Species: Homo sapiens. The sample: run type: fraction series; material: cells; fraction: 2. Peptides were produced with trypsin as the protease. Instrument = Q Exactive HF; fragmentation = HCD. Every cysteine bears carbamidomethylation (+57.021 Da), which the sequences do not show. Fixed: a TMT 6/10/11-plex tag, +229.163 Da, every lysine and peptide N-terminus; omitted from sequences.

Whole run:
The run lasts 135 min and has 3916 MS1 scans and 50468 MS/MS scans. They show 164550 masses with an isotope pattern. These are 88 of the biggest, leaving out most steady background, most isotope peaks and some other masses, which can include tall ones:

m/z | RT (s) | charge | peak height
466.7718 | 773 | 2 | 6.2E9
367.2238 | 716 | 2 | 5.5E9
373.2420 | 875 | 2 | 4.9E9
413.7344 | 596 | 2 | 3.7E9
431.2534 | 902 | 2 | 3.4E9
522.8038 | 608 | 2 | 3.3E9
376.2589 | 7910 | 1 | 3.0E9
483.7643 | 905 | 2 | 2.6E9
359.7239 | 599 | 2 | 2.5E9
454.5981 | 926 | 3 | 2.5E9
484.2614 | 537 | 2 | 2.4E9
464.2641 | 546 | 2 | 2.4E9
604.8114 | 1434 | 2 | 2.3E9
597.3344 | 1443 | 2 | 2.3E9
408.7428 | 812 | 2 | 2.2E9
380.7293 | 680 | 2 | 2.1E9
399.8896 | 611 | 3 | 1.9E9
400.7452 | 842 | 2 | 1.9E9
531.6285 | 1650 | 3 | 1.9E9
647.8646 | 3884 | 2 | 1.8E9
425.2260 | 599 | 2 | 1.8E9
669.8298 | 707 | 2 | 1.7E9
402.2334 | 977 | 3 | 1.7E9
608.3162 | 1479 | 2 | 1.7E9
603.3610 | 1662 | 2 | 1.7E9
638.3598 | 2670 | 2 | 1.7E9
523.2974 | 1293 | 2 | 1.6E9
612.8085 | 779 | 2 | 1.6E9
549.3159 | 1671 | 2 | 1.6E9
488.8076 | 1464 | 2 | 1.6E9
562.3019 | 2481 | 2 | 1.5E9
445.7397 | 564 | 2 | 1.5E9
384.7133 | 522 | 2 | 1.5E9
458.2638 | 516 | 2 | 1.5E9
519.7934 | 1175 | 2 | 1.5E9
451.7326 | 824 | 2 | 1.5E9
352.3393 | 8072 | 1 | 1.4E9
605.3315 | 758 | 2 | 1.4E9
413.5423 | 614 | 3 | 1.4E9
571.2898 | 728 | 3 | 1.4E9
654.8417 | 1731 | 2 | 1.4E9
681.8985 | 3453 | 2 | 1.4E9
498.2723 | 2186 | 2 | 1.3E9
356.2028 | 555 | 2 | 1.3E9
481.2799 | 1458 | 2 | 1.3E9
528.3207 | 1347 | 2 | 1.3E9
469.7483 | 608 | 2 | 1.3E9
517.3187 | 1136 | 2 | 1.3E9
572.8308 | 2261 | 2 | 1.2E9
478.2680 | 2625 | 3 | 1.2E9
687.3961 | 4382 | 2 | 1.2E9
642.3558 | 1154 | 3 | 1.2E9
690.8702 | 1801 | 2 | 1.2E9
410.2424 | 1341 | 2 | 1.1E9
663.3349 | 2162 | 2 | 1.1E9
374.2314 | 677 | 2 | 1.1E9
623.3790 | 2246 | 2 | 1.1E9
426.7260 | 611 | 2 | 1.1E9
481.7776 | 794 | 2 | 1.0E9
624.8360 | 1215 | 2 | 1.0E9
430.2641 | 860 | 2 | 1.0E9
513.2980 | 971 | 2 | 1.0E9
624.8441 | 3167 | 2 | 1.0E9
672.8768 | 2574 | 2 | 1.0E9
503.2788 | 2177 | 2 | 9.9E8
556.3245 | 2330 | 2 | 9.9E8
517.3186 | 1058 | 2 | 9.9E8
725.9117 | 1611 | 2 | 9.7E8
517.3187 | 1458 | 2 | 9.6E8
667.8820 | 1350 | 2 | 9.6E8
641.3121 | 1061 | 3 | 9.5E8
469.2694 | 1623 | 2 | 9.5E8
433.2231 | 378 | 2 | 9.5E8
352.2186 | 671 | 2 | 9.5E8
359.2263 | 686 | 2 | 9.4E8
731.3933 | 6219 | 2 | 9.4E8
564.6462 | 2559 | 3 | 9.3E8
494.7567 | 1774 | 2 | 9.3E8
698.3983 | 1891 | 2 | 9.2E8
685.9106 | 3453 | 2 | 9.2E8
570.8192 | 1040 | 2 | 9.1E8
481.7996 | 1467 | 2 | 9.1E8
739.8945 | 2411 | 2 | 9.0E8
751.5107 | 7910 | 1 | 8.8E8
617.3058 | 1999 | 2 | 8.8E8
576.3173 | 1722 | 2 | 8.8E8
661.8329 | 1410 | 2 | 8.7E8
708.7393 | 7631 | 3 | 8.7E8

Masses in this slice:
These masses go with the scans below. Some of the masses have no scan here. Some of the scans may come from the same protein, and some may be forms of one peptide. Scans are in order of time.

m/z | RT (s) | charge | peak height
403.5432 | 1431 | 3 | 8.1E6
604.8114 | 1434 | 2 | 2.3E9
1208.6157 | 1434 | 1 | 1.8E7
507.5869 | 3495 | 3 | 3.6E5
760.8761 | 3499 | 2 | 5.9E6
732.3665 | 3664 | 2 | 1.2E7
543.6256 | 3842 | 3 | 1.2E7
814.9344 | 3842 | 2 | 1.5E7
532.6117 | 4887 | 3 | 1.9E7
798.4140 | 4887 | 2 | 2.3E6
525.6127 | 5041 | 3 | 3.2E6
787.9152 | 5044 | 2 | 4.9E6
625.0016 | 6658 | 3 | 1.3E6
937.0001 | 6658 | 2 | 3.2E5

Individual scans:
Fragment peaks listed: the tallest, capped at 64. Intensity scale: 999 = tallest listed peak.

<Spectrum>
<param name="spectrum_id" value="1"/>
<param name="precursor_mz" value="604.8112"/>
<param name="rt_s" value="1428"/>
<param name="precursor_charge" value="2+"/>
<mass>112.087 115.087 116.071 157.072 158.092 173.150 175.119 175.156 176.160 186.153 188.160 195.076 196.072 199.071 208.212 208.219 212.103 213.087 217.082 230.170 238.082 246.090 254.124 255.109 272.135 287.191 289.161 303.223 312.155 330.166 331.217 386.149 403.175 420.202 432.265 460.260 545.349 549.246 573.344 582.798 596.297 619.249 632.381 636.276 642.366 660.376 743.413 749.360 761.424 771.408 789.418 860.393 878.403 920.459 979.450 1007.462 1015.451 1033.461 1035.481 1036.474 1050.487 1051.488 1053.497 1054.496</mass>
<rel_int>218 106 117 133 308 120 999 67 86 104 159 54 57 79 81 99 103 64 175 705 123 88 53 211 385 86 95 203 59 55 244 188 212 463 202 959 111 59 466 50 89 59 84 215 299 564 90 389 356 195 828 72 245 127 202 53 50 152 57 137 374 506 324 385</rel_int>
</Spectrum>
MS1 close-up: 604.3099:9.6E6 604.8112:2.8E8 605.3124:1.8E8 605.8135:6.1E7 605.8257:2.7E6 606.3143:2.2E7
Peptide call: TEISEMNR
How sure: firm, 99%
From: Keratin, type II cytoskeletal 8 (KRT8, P05787) (or a close relative)
Annotated peaks:
175.119  y1
289.161  y2
420.202  y3
549.246  y4
636.276  y5
749.360  y6
878.403  y7
331.217  b1
460.260  b2
573.344  b3
660.376  b4
789.418  b5
920.459  b6
158.092  y1-NH3
272.135  y2-NH3
403.175  y3-NH3
619.249  y5-NH3
860.393  y7-H2O
642.366  b4-H2O
771.408  b5-H2O
303.223  a1
432.265  a2
545.349  a3
632.381  a4
761.424  a5
596.297  p-NH3++
199.071  internal-SE-H2O
217.082  internal-SE
246.090  internal-MN
312.155  internal-EIS-H2O
330.166  internal-EIS
112.087  imm R-NH3
230.170  intact tag

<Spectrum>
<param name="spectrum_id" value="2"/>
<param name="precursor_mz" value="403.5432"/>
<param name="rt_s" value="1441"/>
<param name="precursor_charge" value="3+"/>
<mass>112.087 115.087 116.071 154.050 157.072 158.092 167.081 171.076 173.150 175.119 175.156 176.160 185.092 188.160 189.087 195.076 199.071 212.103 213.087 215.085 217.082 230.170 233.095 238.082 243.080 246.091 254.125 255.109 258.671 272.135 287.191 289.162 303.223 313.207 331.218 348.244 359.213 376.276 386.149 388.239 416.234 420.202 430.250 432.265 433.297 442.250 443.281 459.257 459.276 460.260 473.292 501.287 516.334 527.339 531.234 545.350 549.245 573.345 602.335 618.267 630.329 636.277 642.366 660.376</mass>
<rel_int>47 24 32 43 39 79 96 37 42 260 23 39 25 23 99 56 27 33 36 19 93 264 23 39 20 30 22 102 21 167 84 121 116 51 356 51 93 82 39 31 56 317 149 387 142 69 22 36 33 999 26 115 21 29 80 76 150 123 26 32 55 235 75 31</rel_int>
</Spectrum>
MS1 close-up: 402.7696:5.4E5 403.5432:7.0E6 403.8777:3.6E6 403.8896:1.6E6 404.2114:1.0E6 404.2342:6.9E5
Same neutral mass as scan 1, in a different charge state and at about the same time. Recurring here: scan 1's b2, b3, b4, y1, y2, y3, y4 and y5.
Peptide call: TEISEMNR
How sure: firm, 99%
From: Keratin, type II cytoskeletal 8 (KRT8, P05787) (or a close relative)
Annotated peaks:
175.119  y1
289.162  y2
420.202  y3
549.245  y4
636.277  y5
331.218  b1
460.260  b2
573.345  b3
660.376  b4
158.092  y1-NH3
272.135  y2-NH3
531.234  y4-H2O
618.267  y5-H2O
442.250  b2-H2O
642.366  b4-H2O
303.223  a1
432.265  a2
545.350  a3
189.087  internal-SE-CO
199.071  internal-SE-H2O
217.082  internal-SE
246.091  internal-MN
112.087  imm R-NH3
230.170  intact tag

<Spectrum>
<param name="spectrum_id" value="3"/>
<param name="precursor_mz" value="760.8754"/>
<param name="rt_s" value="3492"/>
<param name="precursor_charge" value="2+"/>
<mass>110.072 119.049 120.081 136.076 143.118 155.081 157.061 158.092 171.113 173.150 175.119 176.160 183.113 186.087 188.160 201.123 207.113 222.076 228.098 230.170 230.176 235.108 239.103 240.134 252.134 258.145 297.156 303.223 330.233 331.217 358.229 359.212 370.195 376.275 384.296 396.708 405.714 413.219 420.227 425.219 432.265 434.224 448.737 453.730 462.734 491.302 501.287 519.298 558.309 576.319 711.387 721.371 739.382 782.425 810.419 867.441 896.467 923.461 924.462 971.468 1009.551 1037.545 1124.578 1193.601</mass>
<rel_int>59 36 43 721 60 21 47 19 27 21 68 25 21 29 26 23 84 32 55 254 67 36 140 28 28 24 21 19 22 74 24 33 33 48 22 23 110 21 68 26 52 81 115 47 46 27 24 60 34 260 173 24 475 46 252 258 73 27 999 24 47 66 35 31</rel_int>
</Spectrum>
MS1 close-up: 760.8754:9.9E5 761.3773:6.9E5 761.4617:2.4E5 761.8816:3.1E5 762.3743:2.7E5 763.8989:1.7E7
Peptide call: TTSGYAGGLSSAYG
How sure: firm, 99%
From: Keratin, type II cytoskeletal 8 (KRT8, P05787) (or a close relative)
Annotated peaks:
239.103  y2
331.217  b1
432.265  b2
519.298  b3
576.319  b4
739.382  b5
810.419  b6
867.441  b7
924.462  b8
1037.545  b9
1124.578  b10
501.287  b3-H2O
558.309  b4-H2O
721.371  b5-H2O
1193.601  b11-H2O
303.223  a1
491.302  a3
711.387  a5
782.425  a6
896.467  a8
1009.551  a9
143.118  internal-GL-CO
171.113  internal-GL
183.113  internal-LS-H2O
186.087  internal-AGG
201.123  internal-LS
207.113  internal-YA-CO
235.108  internal-YA
240.134  internal-GLS-H2O
258.145  internal-GLS
136.076  imm Y
230.170  intact tag

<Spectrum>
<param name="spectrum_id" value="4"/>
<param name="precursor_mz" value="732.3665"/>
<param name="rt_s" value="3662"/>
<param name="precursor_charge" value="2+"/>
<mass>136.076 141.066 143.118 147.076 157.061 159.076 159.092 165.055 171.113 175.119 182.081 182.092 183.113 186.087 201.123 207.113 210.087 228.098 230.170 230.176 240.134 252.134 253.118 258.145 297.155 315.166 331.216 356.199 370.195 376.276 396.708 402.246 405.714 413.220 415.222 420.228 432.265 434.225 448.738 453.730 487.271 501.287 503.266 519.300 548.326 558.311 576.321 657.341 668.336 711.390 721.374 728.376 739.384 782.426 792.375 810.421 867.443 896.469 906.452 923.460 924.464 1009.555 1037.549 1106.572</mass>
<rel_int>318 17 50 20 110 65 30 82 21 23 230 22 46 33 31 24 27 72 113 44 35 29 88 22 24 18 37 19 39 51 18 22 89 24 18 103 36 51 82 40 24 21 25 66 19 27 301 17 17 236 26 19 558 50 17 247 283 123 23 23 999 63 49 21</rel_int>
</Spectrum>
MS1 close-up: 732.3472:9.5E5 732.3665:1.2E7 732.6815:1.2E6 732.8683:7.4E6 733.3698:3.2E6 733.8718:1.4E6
Compared with scan 3, this peptide measures about 57.02 Da lighter. Shared peaks include that scan's b2, b3, b4, b5, b6, b7, b8 and b9. Moved by the same mass: that scan's y2 to 182.081 (y1 here).
Peptide call: TTSGYAGGLSSAY
How sure: firm, 99%
From: Keratin, type II cytoskeletal 8 (KRT8, P05787) (or a close relative)
Annotated peaks:
182.081  y1
253.118  y2
331.216  b1
432.265  b2
519.300  b3
576.321  b4
739.384  b5
810.421  b6
867.443  b7
924.464  b8
1037.549  b9
501.287  b3-H2O
558.311  b4-H2O
721.374  b5-H2O
906.452  b8-H2O
1106.572  b10-H2O
548.326  a4
711.390  a5
782.426  a6
896.469  a8
1009.555  a9
141.066  internal-SA-H2O
143.118  internal-GL-CO
159.076  internal-SA
171.113  internal-GL
183.113  internal-LS-H2O
186.087  internal-AGG
201.123  internal-LS
240.134  internal-GLS-H2O
258.145  internal-GLS
315.166  internal-GGLS
136.076  imm Y
230.170  intact tag

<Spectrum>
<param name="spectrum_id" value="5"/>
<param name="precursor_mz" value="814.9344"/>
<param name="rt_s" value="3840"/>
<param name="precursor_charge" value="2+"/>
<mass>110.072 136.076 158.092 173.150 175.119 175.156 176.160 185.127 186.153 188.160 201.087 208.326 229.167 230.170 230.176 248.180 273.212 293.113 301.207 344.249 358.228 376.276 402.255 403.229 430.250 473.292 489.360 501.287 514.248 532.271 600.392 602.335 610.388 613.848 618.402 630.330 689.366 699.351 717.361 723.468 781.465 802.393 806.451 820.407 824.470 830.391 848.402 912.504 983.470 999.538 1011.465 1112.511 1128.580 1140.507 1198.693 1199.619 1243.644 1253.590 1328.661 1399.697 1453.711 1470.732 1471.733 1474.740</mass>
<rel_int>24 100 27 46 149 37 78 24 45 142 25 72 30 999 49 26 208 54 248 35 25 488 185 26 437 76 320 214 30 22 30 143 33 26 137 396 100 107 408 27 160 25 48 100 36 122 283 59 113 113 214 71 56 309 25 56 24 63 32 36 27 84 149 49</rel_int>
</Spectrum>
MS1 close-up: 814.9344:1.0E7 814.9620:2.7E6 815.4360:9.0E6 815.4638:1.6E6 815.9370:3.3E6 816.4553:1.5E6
Peptide call: AEAESMYQ[Deamidated]IK
How sure: firm, 99%
From: Keratin, type II cytoskeletal 8 (KRT8, P05787) (or a close relative)
Annotated peaks:
376.276  y1
489.360  y2
618.402  y3
781.465  y4
912.504  y5
999.538  y6
1128.580  y7
1199.619  y8
1328.661  y9
301.207  b1
430.250  b2
501.287  b3
630.330  b4
717.361  b5
848.402  b6
1011.465  b7
1140.507  b8
1253.590  b9
600.392  y3-H2O
699.351  b5-H2O
830.391  b6-H2O
273.212  a1
402.255  a2
473.292  a3
602.335  a4
689.366  a5
820.407  a6
983.470  a7
1112.511  a8
201.087  internal-EA
293.113  internal-YQ[Deamidated]
136.076  imm Y
230.170  intact tag

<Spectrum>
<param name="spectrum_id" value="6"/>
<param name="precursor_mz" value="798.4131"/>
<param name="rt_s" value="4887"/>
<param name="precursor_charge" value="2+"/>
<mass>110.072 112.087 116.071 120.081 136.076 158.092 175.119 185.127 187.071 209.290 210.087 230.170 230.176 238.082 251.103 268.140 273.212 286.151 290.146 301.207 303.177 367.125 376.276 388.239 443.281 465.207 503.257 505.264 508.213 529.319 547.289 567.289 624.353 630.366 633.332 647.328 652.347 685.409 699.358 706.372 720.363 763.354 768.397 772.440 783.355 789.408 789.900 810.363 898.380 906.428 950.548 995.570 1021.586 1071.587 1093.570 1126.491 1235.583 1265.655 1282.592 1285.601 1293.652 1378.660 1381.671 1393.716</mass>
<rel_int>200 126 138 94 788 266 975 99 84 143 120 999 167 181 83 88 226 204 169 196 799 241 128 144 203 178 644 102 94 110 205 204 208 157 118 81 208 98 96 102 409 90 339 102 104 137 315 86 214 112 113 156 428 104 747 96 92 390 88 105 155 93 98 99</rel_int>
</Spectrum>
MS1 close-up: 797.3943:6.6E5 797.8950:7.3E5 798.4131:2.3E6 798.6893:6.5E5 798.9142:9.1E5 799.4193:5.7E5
Peptide call: ASLEAAIADAEQR plus a sodium ion in place of a proton (+21.982 Da), site not determined
How sure: good, 90%
From: Keratin, type II cytoskeletal 8 (KRT8, P05787) (or a close relative)
Annotated peaks:
175.119  y1
303.177  y2
503.257  y4
301.207  b1
388.239  b2
630.366  b4
772.440  b6
1093.570  b9
1293.652  b11
158.092  y1-NH3
286.151  y2-NH3
273.212  a1
1265.655  a11
789.408  p-H2O++
789.900  p-NH3++
112.087  imm R-NH3
230.170  intact tag

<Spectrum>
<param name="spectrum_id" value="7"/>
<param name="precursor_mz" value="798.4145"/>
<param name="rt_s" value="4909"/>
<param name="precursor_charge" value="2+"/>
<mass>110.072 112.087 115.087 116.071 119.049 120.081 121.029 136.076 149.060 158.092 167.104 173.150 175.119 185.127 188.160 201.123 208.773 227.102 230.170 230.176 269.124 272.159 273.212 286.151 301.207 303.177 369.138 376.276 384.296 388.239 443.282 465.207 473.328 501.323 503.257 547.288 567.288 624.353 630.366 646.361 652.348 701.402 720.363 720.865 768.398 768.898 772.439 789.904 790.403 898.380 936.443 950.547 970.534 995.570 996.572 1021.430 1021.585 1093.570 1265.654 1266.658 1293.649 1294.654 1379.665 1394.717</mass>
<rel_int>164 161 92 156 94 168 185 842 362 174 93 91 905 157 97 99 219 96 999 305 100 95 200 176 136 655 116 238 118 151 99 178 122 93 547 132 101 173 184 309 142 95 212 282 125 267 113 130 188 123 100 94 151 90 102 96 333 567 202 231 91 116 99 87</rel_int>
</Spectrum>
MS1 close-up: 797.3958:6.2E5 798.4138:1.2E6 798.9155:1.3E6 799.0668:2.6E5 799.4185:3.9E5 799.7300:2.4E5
The same precursor as scan 6 and at about the same time. Shared peaks include that scan's b2, b4, b6, b9, b11, y1, y2 and y4.
Peptide call: ASLEAAIADAEQR, carrying a sodium ion in place of a proton (+21.982 Da) at an undetermined site
How sure: good, 90%
From: Keratin, type II cytoskeletal 8 (KRT8, P05787) (or a close relative)
Annotated peaks:
175.119  y1
303.177  y2
503.257  y4
301.207  b1
388.239  b2
501.323  b3
630.366  b4
701.402  b5
772.439  b6
1093.570  b9
1293.649  b11
158.092  y1-NH3
286.151  y2-NH3
273.212  a1
473.328  a3
1265.654  a11
789.904  p-NH3++
112.087  imm R-NH3
230.170  intact tag
790.403  p-NH3++ M+1
1266.658  a11 M+1
1294.654  b11 M+1

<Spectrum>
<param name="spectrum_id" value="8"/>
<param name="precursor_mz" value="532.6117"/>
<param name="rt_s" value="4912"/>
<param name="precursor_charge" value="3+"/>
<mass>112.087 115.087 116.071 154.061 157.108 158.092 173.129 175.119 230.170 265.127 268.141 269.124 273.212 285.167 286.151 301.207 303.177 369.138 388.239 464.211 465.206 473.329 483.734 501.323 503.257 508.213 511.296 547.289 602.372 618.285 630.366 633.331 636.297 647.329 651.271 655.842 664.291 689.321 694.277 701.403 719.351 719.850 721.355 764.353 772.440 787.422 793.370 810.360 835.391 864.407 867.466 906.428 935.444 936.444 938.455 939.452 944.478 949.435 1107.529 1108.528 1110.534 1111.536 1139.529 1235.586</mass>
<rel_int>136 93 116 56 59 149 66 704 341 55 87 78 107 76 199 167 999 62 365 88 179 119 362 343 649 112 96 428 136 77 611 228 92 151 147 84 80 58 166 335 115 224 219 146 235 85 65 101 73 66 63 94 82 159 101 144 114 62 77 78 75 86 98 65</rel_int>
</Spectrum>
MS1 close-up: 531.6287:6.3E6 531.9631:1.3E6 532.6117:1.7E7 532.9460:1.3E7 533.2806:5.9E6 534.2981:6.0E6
Peptide call: no confident match

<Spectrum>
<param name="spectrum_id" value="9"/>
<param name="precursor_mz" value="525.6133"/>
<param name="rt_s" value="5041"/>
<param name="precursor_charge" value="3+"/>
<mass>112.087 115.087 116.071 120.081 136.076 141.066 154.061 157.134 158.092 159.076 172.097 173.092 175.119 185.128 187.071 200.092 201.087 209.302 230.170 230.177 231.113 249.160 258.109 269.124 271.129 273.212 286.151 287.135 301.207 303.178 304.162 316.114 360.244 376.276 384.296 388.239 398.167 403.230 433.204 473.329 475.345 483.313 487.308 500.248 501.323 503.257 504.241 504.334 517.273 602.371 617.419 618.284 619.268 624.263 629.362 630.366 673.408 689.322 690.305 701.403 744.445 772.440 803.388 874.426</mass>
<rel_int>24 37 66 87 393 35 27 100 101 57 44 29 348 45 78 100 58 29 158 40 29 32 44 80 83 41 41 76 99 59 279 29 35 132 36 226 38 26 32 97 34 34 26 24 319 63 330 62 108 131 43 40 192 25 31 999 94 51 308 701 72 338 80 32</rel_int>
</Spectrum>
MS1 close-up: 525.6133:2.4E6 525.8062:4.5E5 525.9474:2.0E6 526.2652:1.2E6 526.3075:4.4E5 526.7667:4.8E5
Compared with scan 6, this peptide measures about 20.99 Da lighter. Shared peaks include that scan's b1, b2, b4, b6 and y1.
Peptide call: ASLEAAIADAEQ[Deamidated]R
How sure: firm, 98%
From: Keratin, type II cytoskeletal 8 (KRT8, P05787) (or a close relative)
Annotated peaks:
175.119  y1
304.162  y2
433.204  y3
504.241  y4
619.268  y5
690.305  y6
803.388  y7
874.426  y8
301.207  b1
388.239  b2
501.323  b3
630.366  b4
701.403  b5
772.440  b6
158.092  y1-NH3
286.151  y2-H2O
287.135  y2-NH3
483.313  b3-H2O
273.212  a1
360.244  a2
473.329  a3
602.371  a4
673.408  a5
744.445  a6
157.134  internal-AI-CO
159.076  internal-AD-CO
173.092  internal-EA-CO
185.128  internal-AI
187.071  internal-AD
201.087  internal-EA
258.109  internal-ADA
316.114  internal-DAE
112.087  imm R-NH3
230.170  intact tag

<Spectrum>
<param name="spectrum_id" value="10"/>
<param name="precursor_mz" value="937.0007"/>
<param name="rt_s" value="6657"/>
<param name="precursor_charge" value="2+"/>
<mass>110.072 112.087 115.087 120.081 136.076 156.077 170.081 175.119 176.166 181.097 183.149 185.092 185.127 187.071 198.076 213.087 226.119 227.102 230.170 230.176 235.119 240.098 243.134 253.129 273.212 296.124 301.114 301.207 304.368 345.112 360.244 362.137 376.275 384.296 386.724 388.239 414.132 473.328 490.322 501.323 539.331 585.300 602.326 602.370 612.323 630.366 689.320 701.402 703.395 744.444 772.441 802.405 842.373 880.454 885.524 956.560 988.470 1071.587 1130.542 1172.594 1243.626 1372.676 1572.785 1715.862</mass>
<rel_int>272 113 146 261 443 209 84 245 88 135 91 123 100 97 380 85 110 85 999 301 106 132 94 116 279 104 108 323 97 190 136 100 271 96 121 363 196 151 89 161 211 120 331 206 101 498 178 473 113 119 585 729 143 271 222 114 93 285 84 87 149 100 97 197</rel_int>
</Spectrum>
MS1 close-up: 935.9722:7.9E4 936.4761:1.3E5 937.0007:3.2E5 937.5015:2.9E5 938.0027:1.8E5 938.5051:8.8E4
Relative to scan 7, this peptide measures about 277.17 Da heavier. Recurring here: scan 7's b1, b2, b3, b4, b5 and b6.
Peptide call: ASLEAAIADAEQRGEL
How sure: firm, 99%
From: Keratin, type II cytoskeletal 8 (KRT8, P05787) (or a close relative)
Annotated peaks:
602.326  y5
802.405  y7
988.470  y9
1172.594  y11
1243.626  y12
1372.676  y13
1572.785  y15
301.207  b1
388.239  b2
501.323  b3
630.366  b4
701.402  b5
772.441  b6
885.524  b7
956.560  b8
1071.587  b9
243.134  y2-H2O
585.300  y5-NH3
273.212  a1
360.244  a2
473.328  a3
602.370  a4
744.444  a6
185.127  internal-AI
187.071  internal-AD
112.087  imm R-NH3
230.170  intact tag

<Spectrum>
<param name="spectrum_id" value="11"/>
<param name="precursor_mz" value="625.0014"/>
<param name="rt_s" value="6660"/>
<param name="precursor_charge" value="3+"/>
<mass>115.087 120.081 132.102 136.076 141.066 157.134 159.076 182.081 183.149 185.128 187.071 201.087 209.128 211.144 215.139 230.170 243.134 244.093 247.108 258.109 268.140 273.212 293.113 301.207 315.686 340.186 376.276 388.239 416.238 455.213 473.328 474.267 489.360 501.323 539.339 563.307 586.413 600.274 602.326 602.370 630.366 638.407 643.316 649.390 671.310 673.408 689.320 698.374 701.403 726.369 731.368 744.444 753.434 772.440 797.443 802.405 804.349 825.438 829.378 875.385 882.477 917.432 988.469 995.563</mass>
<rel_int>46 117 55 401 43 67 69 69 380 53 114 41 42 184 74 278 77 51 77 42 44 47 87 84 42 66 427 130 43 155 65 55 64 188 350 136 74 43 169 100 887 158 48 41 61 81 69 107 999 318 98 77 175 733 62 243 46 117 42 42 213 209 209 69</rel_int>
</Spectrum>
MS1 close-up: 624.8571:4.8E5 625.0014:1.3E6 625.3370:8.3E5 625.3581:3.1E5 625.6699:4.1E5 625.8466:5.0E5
The same neutral mass as scan 10, in a different charge state and at about the same time. Shared peaks include that scan's b2, b3, b4, b5, b6, y5, y7 and y9.
Peptide call: ASLEAAIADAEQRGEL
How sure: firm, 99%
From: Keratin, type II cytoskeletal 8 (KRT8, P05787) (or a close relative)
Annotated peaks:
132.102  y1
474.267  y4
602.326  y5
731.368  y6
802.405  y7
917.432  y8
988.469  y9
301.207  b1
388.239  b2
501.323  b3
630.366  b4
701.403  b5
772.440  b6
243.134  y2-H2O
273.212  a1
473.328  a3
602.370  a4
673.408  a5
744.444  a6
157.134  internal-AI-CO
159.076  internal-AD-CO
185.128  internal-AI
187.071  internal-AD
201.087  internal-EA
258.109  internal-EQ
230.170  intact tag

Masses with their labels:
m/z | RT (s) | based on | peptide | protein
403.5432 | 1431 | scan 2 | TEISEMNR | KRT8 (or a close relative)
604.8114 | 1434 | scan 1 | TEISEMNR | KRT8 (or a close relative)
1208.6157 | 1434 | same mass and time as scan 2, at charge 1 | TEISEMNR | KRT8 (or a close relative)
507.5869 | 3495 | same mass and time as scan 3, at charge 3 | TTSGYAGGLSSAYG | KRT8 (or a close relative)
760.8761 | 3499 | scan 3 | TTSGYAGGLSSAYG | KRT8 (or a close relative)
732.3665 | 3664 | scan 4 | TTSGYAGGLSSAY | KRT8 (or a close relative)
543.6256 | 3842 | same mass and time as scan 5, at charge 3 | AEAESMYQ[Deamidated]IK | KRT8 (or a close relative)
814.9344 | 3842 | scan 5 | AEAESMYQ[Deamidated]IK | KRT8 (or a close relative)
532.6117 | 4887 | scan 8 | not assigned | -
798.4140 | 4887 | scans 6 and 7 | ASLEAAIADAEQR plus a sodium ion in place of a proton (+21.982 Da), site not determined | KRT8 (or a close relative)
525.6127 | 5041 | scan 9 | ASLEAAIADAEQ[Deamidated]R | KRT8 (or a close relative)
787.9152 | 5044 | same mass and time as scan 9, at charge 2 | ASLEAAIADAEQ[Deamidated]R | KRT8 (or a close relative)
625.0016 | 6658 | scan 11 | ASLEAAIADAEQRGEL | KRT8 (or a close relative)
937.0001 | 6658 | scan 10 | ASLEAAIADAEQRGEL | KRT8 (or a close relative)

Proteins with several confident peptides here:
- Scans 1, 2, 3, 4, 5, 6, 7, 9, 10 and 11: 6 peptides of Keratin, type II cytoskeletal 8 (KRT8, P05787). These scans cover residues 276-285, 305-312, 329-344 and 415-428 of its 483 residues.